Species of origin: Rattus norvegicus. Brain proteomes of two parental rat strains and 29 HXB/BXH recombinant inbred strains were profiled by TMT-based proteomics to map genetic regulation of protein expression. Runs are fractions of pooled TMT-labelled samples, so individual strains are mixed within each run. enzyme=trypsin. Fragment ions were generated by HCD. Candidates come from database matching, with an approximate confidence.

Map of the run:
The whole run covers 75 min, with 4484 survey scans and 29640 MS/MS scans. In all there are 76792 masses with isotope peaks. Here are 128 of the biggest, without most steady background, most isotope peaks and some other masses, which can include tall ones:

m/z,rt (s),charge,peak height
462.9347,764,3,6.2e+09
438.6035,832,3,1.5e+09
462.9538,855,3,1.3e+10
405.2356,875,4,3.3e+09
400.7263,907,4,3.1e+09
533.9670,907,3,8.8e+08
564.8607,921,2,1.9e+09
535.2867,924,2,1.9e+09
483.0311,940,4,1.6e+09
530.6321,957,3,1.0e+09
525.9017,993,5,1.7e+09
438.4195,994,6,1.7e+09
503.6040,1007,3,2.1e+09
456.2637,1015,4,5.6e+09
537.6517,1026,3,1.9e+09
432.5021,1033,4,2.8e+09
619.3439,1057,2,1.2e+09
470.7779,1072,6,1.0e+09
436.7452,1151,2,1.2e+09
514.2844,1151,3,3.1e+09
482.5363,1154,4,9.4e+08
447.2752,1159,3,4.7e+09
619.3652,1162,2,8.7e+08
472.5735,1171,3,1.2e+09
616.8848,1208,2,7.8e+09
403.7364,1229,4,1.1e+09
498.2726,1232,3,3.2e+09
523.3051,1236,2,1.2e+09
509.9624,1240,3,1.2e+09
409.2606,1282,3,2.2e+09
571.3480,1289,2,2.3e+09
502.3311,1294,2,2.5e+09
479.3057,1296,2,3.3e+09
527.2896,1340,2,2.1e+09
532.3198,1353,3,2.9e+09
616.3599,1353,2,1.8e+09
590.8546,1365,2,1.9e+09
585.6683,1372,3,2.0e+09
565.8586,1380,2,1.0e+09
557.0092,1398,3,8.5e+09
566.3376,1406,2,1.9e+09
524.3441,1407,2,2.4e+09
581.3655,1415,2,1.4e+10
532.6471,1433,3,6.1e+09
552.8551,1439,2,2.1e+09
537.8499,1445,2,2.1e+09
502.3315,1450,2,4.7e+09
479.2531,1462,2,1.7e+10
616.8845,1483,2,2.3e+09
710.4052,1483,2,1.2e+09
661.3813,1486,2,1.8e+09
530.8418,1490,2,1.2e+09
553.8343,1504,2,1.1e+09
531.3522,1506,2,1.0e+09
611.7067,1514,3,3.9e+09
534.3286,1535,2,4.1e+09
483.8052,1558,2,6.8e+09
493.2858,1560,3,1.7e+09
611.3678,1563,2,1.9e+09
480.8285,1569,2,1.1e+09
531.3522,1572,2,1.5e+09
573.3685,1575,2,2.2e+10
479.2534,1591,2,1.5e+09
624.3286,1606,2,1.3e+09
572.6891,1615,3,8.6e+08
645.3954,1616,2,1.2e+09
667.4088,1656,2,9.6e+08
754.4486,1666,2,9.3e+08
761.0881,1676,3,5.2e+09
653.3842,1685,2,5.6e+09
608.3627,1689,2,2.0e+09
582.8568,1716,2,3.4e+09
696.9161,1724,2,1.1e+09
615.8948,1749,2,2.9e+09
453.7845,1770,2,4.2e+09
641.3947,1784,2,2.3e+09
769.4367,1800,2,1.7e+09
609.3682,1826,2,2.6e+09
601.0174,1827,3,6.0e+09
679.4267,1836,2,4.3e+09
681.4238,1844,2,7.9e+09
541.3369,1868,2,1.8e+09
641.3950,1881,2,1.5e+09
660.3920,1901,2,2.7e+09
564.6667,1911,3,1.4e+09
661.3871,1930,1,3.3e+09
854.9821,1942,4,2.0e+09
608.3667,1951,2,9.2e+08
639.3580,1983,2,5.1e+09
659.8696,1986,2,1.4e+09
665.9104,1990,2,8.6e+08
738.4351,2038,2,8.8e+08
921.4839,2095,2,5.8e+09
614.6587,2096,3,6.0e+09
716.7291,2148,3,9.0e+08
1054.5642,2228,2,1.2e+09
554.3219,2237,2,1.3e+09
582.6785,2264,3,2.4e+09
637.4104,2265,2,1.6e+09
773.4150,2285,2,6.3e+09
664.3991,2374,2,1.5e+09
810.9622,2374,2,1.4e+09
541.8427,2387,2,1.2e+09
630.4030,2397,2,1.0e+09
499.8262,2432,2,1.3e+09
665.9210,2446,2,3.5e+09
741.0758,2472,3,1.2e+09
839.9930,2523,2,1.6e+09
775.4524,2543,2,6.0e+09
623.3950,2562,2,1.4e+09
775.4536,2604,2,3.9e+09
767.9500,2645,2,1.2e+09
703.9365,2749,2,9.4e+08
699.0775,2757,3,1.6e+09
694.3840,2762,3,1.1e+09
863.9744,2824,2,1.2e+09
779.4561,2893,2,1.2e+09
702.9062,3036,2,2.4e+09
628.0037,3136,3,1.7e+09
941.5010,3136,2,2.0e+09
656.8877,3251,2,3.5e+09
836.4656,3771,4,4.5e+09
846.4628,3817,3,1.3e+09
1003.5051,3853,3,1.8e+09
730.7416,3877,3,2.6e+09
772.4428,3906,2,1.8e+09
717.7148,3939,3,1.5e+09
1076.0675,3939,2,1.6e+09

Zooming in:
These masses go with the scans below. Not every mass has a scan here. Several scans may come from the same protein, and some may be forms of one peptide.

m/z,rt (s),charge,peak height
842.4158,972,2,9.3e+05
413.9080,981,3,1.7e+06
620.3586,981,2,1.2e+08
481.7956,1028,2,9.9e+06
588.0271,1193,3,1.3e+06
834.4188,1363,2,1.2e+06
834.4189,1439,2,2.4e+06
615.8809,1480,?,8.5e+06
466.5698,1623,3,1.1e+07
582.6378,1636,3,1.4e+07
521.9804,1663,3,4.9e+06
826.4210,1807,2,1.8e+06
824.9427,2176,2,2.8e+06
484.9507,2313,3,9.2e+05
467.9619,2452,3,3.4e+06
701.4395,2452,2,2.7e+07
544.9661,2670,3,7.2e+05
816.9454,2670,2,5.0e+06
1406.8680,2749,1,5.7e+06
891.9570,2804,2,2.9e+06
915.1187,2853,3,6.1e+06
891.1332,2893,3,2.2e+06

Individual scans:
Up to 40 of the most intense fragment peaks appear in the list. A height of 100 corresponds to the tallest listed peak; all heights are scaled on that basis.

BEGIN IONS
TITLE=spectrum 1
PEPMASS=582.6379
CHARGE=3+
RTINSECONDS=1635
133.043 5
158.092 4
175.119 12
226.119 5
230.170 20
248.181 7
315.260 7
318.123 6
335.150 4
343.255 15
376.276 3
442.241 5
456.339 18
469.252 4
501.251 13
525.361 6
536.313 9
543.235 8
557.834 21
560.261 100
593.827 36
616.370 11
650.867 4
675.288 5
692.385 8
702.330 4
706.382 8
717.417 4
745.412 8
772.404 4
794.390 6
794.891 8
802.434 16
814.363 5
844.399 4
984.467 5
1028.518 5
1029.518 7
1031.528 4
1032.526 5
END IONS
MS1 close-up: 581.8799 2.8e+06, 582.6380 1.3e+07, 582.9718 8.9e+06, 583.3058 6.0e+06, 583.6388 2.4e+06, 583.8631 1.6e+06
Peak annotations:
y1 +R	175.119
y2 +C[Carbamidomethyl]	335.150
y4 +PQ	560.261
y5 +D	675.288
y8^2 +GLR	501.251
y11^2 +LC[Carbamidomethyl]E	702.330
b1 +[TMT6plex]-L	343.255
b2 +L	456.339
b3 +C[Carbamidomethyl]	616.370
b4 +E	745.412
b5 +G	802.434
b7^2 +LR	536.313
b8^2 +D	593.827
b10^2 +PQ	706.382
y1-NH3	158.092
y2-NH3	318.123
y4-NH3	543.235
y6-NH3	814.363
y8-NH3	984.467
a1	315.260
a4	717.417
PQ internal	226.119
GLRD internal	442.241
C(cam) immonium	133.043
intact tag	230.170
Rank 1: [TMT6plex]-LLC[Carbamidomethyl]EGLRDPQC[Carbamidomethyl]R
Probability correct: 99%
Also possible: none found
Source protein: Ribonuclease inhibitor (Rnh1, P29315)

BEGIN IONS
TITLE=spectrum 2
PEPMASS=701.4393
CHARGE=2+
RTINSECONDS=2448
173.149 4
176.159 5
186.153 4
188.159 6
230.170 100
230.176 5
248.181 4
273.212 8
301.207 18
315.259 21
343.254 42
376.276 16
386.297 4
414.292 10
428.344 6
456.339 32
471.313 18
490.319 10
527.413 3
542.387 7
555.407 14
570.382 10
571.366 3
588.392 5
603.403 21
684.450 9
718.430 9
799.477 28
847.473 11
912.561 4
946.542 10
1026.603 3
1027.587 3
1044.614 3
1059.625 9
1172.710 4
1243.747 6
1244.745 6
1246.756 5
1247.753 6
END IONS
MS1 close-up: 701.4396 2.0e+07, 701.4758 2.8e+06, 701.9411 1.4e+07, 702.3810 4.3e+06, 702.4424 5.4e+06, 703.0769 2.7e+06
Peak annotations:
y1 +K[TMT6plex]	376.276
y2 +N	490.319
y3 +L	603.403
y4 +D	718.430
y5 +E	847.473
y6 +V	946.542
y7 +L	1059.625
b1 +[TMT6plex]-L	343.254
b2 +L	456.339
b3 +V	555.407
b4 +E	684.450
b5 +D	799.477
b6 +L	912.561
b7 +N	1026.603
a1	315.259
a2	428.344
a3	527.413
intact tag	230.170
Rank 1: [TMT6plex]-LLVEDLNK[TMT6plex]
Probability correct: 99%
Also possible: none found
Source protein: Solute carrier family 39 member 10 (Slc39a10, D4A517)

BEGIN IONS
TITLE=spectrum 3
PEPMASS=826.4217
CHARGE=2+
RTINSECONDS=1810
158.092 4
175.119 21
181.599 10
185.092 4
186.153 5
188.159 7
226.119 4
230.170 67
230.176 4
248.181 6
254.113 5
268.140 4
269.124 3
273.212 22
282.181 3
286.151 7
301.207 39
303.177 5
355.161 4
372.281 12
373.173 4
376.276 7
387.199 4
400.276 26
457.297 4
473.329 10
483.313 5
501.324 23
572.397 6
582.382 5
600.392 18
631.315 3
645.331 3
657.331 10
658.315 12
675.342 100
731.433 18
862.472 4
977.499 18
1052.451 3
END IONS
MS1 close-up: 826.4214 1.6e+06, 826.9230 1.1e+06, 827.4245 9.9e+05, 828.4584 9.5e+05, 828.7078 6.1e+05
Peak annotations:
y1 +R	175.119
y2 +Q	303.177
y6	675.342
y9 +MMD	1052.451
b1 +[TMT6plex]-A	301.207
b2 +V	400.276
b3 +T	501.324
b4 +V	600.392
b5 +M	731.433
b6 +M	862.472
b7 +D	977.499
y1-NH3	158.092
y2-NH3	286.151
y3-NH3	387.199
y6-H2O	657.331
y6-NH3	658.315
b3-H2O	483.313
b4-H2O	582.382
a1	273.212
a2	372.281
a3	473.329
a4	572.397
PS internal	185.092
PSST internal	373.173
intact tag	230.170
Rank 1: [TMT6plex]-AVTVMMDPSSTQR
Probability correct: 99%
Also possible: none found
Source protein: Exportin-5 (Xpo5, A0A8I6AKL8)

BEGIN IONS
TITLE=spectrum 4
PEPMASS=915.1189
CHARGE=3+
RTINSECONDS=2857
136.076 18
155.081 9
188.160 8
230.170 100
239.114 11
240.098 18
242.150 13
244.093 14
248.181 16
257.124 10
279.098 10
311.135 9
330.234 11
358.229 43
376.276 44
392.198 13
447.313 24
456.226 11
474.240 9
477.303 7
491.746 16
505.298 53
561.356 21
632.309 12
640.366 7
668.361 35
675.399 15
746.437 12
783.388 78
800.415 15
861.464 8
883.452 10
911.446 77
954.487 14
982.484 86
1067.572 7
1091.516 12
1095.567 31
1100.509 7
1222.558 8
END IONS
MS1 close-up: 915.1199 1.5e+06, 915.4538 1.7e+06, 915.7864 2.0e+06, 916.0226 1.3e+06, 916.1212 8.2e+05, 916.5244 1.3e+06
Peak annotations:
y1 +K[TMT6plex]	376.276
y2 +A	447.313
y3 +N	561.356
y4 +N	675.399
y5 +A	746.437
y6 +D	861.464
y8 +DD	1091.516
y9 +M	1222.558
b1 +[TMT6plex]-Q	358.229
b2 +F	505.298
b3 +Y	668.361
b4 +D	783.388
b5 +Q	911.446
b6 +A	982.484
b7 +L	1095.567
a1	330.234
a2	477.303
a3	640.366
a5	883.452
a6	954.487
a7	1067.572
LQ internal	242.150
DQ internal	244.093
QQ internal	257.124
YD internal	279.098
Y immonium	136.076
intact tag	230.170
Rank 1: [TMT6plex]-QFYDQALQQAVMDDDANNAK[TMT6plex]
Probability correct: 99%
Also possible: none found
Source protein: CD81 antigen (Cd81, Q62745)

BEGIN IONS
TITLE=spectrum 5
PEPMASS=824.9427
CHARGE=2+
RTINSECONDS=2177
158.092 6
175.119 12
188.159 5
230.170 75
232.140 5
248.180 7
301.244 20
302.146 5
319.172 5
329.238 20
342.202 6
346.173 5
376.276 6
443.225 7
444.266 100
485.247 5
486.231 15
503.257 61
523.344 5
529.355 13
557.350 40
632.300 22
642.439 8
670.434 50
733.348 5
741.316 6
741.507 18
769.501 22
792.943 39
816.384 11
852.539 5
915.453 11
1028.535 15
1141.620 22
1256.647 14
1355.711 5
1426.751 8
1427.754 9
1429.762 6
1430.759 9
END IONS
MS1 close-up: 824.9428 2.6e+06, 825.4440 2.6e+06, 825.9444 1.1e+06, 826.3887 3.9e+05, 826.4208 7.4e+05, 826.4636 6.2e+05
Peak annotations:
y1 +R	175.119
y2 +G	232.140
y3 +S	319.172
y5 +PS	503.257
y6 +E	632.300
y7 +T	733.348
b1 +[TMT6plex]-V	329.238
b2 +D	444.266
b3 +I	557.350
b4 +L	670.434
b5 +V	769.501
y1-NH3	158.092
y3-NH3	302.146
y5-H2O	485.247
y5-NH3	486.231
y8-CH4SO	816.384
y9-CH4SO	915.453
y10-CH4SO	1028.535
y11-CH4SO	1141.620
y12-CH4SO	1256.647
b6-CH4SO	852.539
a1	301.244
a3	529.355
a4	642.439
a5	741.507
parent-CH4SO^2	792.943
DIL internal	342.202
intact tag	230.170
Rank 1: [TMT6plex]-VDILVM[Oxidation]TEPSSGR
Probability correct: 99%
Also possible: none found
Source protein: Membrane-associated phosphatidylinositol transfer protein 3 (Pitpnm3, M0RDK4)

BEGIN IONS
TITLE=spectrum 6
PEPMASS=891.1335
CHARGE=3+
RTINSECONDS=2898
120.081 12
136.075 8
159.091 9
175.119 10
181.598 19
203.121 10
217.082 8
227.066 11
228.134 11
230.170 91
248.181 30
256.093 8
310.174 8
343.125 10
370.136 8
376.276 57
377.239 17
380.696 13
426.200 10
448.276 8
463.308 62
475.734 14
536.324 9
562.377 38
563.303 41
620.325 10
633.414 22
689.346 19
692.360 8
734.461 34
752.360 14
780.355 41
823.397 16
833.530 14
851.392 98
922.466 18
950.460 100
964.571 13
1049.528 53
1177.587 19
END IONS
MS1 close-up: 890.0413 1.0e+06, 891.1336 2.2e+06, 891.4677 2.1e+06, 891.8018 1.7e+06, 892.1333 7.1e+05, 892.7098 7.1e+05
Peak annotations:
y1 +K[TMT6plex]	376.276
y2 +S	463.308
y3 +V	562.377
y4 +A	633.414
y5 +T	734.461
y6 +V	833.530
y7 +M	964.571
b1 +[TMT6plex]-F	377.239
b2 +A	448.276
b3 +D	563.303
b4 +G	620.325
b5 +C[Carbamidomethyl]	780.355
b6 +A	851.392
b7 +V	950.460
b8 +V	1049.528
b9 +Q	1177.587
a5	752.360
a6	823.397
a7	922.466
DT internal	217.082
VQ internal	228.134
F immonium	120.081
intact tag	230.170
Rank 1: [TMT6plex]-FADGC[Carbamidomethyl]AVVQSGDTAVMVTAVSK[TMT6plex]
Probability correct: 99%
Also possible: none found
Source protein: Polyribonucleotide nucleotidyltransferase 1, mitochondrial (Pnpt1, G3V6G7)

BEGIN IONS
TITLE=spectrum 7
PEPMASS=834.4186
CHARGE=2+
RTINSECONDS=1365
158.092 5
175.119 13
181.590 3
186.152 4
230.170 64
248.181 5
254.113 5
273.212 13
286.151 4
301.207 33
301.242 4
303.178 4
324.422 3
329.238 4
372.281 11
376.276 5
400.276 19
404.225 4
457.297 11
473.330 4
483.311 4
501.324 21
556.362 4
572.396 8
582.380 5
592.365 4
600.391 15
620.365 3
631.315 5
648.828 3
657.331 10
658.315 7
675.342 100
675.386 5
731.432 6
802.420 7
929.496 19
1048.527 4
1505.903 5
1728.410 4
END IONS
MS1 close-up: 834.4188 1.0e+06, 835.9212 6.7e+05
Compared with scan 3, this peptide measures about 15.99 Da heavier. The peaks in common include scan 3's b1, b2, b3, b4, b5, y1, y2 and y6.
Peak annotations:
y1 +R	175.119
y2 +Q	303.178
y3 +T	404.225
y6 +PSS	675.342
b1 +[TMT6plex]-A	301.207
b2 +V	400.276
b3 +T	501.324
b4 +V	600.391
b5 +M	731.432
y1-NH3	158.092
y2-NH3	286.151
y6-H2O	657.331
y6-NH3	658.315
b3-H2O	483.311
b4-H2O	582.380
b7-CH4SO	929.496
a1	273.212
a2	372.281
a3	473.330
a4	572.396
parent-CH4SO^2	802.420
intact tag	230.170
Rank 1: [TMT6plex]-AVTVMM[Oxidation]DPSSTQR
Probability correct: 95%
Also possible: none found
Source protein: Exportin-5 (Xpo5, A0A8I6AKL8)

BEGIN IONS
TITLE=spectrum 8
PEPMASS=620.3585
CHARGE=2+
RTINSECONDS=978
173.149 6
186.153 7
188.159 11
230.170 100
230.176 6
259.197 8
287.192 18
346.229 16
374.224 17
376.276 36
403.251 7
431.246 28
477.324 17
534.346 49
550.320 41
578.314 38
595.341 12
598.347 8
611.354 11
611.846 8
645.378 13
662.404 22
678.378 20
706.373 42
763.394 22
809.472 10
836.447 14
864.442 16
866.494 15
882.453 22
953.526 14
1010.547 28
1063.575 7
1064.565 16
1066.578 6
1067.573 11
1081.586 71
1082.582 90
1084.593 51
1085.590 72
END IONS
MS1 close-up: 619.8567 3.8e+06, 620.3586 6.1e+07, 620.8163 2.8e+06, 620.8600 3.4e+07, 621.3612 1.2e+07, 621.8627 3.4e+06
Peak annotations:
y1 +K[TMT6plex]	376.276
y2 +T	477.324
y3 +G	534.346
y4 +Q	662.404
y5 +F	809.472
y6 +G	866.494
y7 +S	953.526
b1 +[TMT6plex]-G	287.192
b2 +S	374.224
b3 +G	431.246
b4 +F	578.314
b5 +Q	706.373
b6 +G	763.394
b7 +T	864.442
y4-NH3	645.378
a1	259.197
a2	346.229
a3	403.251
a4	550.320
a5	678.378
a7	836.447
parent-H2O^2	611.354
parent-NH3^2	611.846
intact tag	230.170
Rank 1: [TMT6plex]-GSGFQGTK[TMT6plex]
Probability correct: 99%
Also possible: none found
Source protein: A-type potassium channel modulatory protein DPP6 (Dpp6, P46101)

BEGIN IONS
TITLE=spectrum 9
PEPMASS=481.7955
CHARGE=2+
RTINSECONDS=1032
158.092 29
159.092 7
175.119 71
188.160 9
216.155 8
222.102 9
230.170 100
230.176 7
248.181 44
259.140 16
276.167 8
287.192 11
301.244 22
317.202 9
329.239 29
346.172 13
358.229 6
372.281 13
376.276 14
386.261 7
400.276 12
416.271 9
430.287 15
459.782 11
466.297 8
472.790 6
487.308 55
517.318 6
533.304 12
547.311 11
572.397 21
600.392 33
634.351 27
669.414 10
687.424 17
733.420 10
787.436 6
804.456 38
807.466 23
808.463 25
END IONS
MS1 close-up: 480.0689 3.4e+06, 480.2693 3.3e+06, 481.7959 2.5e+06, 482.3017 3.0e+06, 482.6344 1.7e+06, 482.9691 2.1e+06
Peak annotations:
y1 +R	175.119
y2 +T	276.167
y5 +GLS	533.304
y6 +T	634.351
b1 +[TMT6plex]-V	329.239
b2 +T	430.287
b3 +G	487.308
b4 +L	600.392
b5 +S	687.424
y1-NH3	158.092
y2-NH3	259.140
y3-NH3	346.172
b5-H2O	669.414
a1	301.244
a4	572.397
parent-H2O^2	472.790
intact tag	230.170
Rank 1: [TMT6plex]-VTGLSTR
Probability correct: 98%
Also possible: none found
Source protein: Zinc fingers and homeoboxes protein 3 (Zhx3, Q80Z36)

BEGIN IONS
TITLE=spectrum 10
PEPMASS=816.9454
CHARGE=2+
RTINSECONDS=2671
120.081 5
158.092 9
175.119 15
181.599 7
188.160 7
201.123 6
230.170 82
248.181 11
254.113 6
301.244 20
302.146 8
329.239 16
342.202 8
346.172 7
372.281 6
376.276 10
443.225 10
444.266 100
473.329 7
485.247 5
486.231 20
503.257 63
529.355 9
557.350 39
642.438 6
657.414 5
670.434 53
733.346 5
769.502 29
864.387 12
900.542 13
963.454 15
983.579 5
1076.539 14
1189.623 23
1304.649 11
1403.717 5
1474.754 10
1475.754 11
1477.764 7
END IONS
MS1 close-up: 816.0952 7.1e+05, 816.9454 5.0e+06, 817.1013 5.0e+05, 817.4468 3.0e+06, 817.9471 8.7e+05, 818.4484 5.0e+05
Relative to scan 5, the neutral mass is about 15.99 Da lighter. Shared peaks include that scan's b1, b2, b3, b4, b5, y1, y5 and y7.
Peak annotations:
y1 +R	175.119
y5	503.257
y7 +TE	733.346
y8 +M	864.387
y9 +V	963.454
y10 +L	1076.539
y11 +I	1189.623
y12 +D	1304.649
b1 +[TMT6plex]-V	329.239
b2 +D	444.266
b3 +I	557.350
b4 +L	670.434
b5 +V	769.502
b6 +M	900.542
y1-NH3	158.092
y3-NH3	302.146
y5-H2O	485.247
y5-NH3	486.231
b7-H2O	983.579
a1	301.244
a3	529.355
a4	642.438
DIL internal	342.202
intact tag	230.170
Rank 1: [TMT6plex]-VDILVMTEPSSGR
Probability correct: 99%
Also possible: none found
Source protein: Membrane-associated phosphatidylinositol transfer protein 3 (Pitpnm3, M0RDK4)

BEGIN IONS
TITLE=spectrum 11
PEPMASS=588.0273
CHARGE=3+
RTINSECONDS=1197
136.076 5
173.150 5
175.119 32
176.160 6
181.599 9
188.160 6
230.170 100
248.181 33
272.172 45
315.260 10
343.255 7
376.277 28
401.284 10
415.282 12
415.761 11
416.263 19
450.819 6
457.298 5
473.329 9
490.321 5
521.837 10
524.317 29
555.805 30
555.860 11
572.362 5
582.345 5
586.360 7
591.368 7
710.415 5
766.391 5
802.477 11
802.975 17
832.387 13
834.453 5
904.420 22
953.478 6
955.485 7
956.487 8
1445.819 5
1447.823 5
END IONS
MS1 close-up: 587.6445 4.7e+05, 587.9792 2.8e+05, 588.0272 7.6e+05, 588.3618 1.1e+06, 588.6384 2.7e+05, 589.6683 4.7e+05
Peak annotations:
y1 +K[TMT6plex]	376.277
y2 +N	490.321
y3 +T	591.368
y5 +NE	834.453
y8^2 +K[TMT6plex]EV	710.415
b1 +[TMT6plex]-I	343.255
b3^2 +K[TMT6plex]E	415.282
b5^2 +VN	521.837
b6^2 +E	586.360
a1	315.260
intact tag	230.170
Rank 1: [TMT6plex]-IK[TMT6plex]EVNETNK[TMT6plex]
Probability correct: 99%
Also possible: none found
Source protein: Tripartite motif-containing 33 (Trim33, A0ABK0M0K4)

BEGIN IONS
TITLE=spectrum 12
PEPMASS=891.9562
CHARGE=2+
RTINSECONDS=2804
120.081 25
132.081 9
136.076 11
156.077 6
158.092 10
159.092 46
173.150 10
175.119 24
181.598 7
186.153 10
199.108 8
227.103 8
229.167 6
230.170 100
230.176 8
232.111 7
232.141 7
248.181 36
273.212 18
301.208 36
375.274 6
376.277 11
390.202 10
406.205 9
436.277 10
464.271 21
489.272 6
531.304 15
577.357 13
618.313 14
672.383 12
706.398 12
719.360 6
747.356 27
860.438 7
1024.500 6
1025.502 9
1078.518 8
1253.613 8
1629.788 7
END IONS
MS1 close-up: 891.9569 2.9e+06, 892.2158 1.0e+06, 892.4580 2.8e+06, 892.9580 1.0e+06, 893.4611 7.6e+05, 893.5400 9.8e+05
Peak annotations:
y1 +R	175.119
y2 +G	232.141
y4 +WL	531.304
b1 +[TMT6plex]-A	301.208
b2 +Y	464.271
b3 +L	577.357
b4 +E	706.398
b7 +GTC[Carbamidomethyl]	1024.500
y1-NH3	158.092
a1	273.212
a2	436.277
Y immonium	136.076
W immonium	159.092
intact tag	230.170
Rank 1: [TMT6plex]-AYLEGTC[Carbamidomethyl]VEWLGR
Probability correct: 99%
Also possible: none found
Source protein: A1h (RT1-A1h, Q9QYQ3)

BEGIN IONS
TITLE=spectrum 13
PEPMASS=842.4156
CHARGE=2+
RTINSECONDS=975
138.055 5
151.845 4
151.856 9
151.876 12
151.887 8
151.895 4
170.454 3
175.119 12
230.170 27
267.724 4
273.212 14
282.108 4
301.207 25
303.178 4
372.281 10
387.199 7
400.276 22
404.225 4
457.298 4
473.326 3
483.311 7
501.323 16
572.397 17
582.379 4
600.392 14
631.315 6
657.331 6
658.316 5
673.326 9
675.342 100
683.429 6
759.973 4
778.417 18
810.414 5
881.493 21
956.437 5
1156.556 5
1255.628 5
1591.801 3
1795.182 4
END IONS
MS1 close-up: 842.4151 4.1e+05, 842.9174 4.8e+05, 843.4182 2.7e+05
Relative to scan 7, the neutral mass is about 15.99 Da heavier. The peaks in common include that scan's b1, b2, b3, b4, y1, y2, y3 and y6.
Peak annotations:
y1 +R	175.119
y2 +Q	303.178
y3 +T	404.225
y6 +PSS	675.342
b1 +[TMT6plex]-A	301.207
b2 +V	400.276
b3 +T	501.323
b4 +V	600.392
y3-NH3	387.199
y6-H2O	657.331
y6-NH3	658.316
b3-H2O	483.311
b4-H2O	582.379
b5-CH4SO	683.429
a1	273.212
a2	372.281
a3	473.326
a4	572.397
parent-CH4SO^2	810.414
intact tag	230.170
Rank 1: [TMT6plex]-AVTVM[Oxidation]M[Oxidation]DPSSTQR
Probability correct: 99%
Also possible: none found
Source protein: Exportin-5 (Xpo5, A0A8I6AKL8)

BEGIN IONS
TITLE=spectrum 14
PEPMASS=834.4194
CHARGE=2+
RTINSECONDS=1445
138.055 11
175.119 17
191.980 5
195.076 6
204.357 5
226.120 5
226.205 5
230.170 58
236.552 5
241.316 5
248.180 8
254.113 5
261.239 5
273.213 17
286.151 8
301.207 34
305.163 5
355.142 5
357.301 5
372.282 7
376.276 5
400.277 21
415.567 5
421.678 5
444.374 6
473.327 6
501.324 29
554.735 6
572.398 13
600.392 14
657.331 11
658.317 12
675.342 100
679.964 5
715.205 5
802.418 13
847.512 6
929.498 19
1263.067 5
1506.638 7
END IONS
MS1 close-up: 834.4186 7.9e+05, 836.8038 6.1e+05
The same precursor as scan 7. A modification may sit on another residue here, which would move the fragments between the two sites. The peaks in common include scan 7's b1, b2, b3, b4, y1 and y6.
Peak annotations:
y1 +R	175.119
y6	675.342
b1 +[TMT6plex]-A	301.207
b2 +V	400.277
b3 +T	501.324
b4 +V	600.392
y2-NH3	286.151
y6-H2O	657.331
y6-NH3	658.317
b7-CH4SO	929.498
a1	273.213
a2	372.282
a3	473.327
a4	572.398
parent-CH4SO^2	802.418
intact tag	230.170
Rank 1: [TMT6plex]-AVTVM[Oxidation]MDPSSTQR
Probability correct: 60%
Also possible: [TMT6plex]-AVTVMM[Oxidation]DPSSTQR, 40%
Source protein: Exportin-5 (Xpo5, A0A8I6AKL8)

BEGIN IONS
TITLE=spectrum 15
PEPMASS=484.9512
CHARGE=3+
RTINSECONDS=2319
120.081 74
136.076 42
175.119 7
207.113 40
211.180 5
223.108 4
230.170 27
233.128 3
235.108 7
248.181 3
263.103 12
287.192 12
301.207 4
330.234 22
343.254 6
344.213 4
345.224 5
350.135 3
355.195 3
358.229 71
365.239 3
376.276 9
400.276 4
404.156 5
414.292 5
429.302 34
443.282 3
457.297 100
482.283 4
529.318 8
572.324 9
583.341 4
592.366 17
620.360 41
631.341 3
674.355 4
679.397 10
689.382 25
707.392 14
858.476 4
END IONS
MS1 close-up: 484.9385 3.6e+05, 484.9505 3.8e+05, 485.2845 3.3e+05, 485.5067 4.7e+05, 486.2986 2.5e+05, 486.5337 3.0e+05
Peak annotations:
y1 +R	175.119
y3 +GL	345.224
y4 +H	482.283
b1 +[TMT6plex]-L	343.254
b2 +G	400.276
b3 +E	529.318
b6 +LTD	858.476
intact tag	230.170
Rank 1: [TMT6plex]-LGELTDLHGLR
Probability correct: 80%
Also possible: something unlisted, 20%
Source protein: Protein unc-13 homolog D (Unc13d, Q9R189), if the peptide is right

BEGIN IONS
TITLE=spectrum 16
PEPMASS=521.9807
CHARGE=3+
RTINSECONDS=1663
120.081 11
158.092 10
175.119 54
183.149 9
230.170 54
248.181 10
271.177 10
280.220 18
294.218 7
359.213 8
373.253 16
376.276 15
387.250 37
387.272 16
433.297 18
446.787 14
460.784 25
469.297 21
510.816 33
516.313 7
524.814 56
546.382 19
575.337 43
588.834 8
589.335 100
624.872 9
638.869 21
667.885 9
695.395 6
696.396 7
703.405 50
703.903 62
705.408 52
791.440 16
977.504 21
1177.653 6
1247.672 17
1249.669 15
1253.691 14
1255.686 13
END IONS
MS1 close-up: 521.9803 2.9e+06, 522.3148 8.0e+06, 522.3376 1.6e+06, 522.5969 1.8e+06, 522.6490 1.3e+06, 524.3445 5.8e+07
Peak annotations:
y1 +R	175.119
y3 +VL	387.272
y4 +E	516.313
y6 +FQ	791.440
y8 +GE	977.504
b1^2 +[TMT6plex]-K[TMT6plex]	294.218
b3^2 +GE	387.250
b4^2 +F	460.784
b5^2 +Q	524.814
b6 +E	1177.653
b6^2	589.335
b7^2 +V	638.869
y1-NH3	158.092
y2-NH3	271.177
F immonium	120.081
intact tag	230.170
Rank 1: [TMT6plex]-K[TMT6plex]GEFQEVLR
Probability correct: 99%
Also possible: none found
Source protein: Transducin beta-like protein 2 (Tbl2, A6J0E6)

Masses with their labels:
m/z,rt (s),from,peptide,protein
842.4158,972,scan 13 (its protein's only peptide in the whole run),[TMT6plex]-AVTVM[Oxidation]M[Oxidation]DPSSTQR,Xpo5 (rests on one peptide)
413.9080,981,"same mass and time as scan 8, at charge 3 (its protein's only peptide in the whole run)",[TMT6plex]-GSGFQGTK[TMT6plex],Dpp6 (rests on one peptide)
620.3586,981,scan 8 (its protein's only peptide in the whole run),[TMT6plex]-GSGFQGTK[TMT6plex],Dpp6 (rests on one peptide)
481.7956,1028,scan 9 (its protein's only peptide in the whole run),[TMT6plex]-VTGLSTR,Zhx3 (rests on one peptide)
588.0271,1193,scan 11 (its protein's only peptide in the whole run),[TMT6plex]-IK[TMT6plex]EVNETNK[TMT6plex],Trim33 (rests on one peptide)
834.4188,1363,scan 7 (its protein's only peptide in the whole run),[TMT6plex]-AVTVMM[Oxidation]DPSSTQR,Xpo5 (rests on one peptide)
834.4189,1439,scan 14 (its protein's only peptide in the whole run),[TMT6plex]-AVTVM[Oxidation]MDPSSTQR (site uncertain),Xpo5 (rests on one peptide)
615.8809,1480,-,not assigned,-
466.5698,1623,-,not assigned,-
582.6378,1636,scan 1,[TMT6plex]-LLC[Carbamidomethyl]EGLRDPQC[Carbamidomethyl]R,Rnh1
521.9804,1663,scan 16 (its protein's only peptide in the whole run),[TMT6plex]-K[TMT6plex]GEFQEVLR,Tbl2 (rests on one peptide)
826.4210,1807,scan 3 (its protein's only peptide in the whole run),[TMT6plex]-AVTVMMDPSSTQR,Xpo5 (rests on one peptide)
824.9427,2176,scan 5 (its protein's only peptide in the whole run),[TMT6plex]-VDILVM[Oxidation]TEPSSGR,Pitpnm3 (rests on one peptide)
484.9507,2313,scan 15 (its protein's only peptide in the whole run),[TMT6plex]-LGELTDLHGLR (uncertain),"Unc13d, if the peptide is right (rests on one peptide)"
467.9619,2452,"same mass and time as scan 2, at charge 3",[TMT6plex]-LLVEDLNK[TMT6plex],Slc39a10
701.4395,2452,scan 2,[TMT6plex]-LLVEDLNK[TMT6plex],Slc39a10
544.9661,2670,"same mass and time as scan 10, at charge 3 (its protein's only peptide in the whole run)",[TMT6plex]-VDILVMTEPSSGR,Pitpnm3 (rests on one peptide)
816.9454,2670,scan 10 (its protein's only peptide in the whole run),[TMT6plex]-VDILVMTEPSSGR,Pitpnm3 (rests on one peptide)
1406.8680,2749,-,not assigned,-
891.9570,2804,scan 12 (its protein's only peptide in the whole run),[TMT6plex]-AYLEGTC[Carbamidomethyl]VEWLGR,RT1-A1h (rests on one peptide)
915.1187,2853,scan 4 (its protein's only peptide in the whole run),[TMT6plex]-QFYDQALQQAVMDDDANNAK[TMT6plex],Cd81 (rests on one peptide)
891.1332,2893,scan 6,[TMT6plex]-FADGC[Carbamidomethyl]AVVQSGDTAVMVTAVSK[TMT6plex],Pnpt1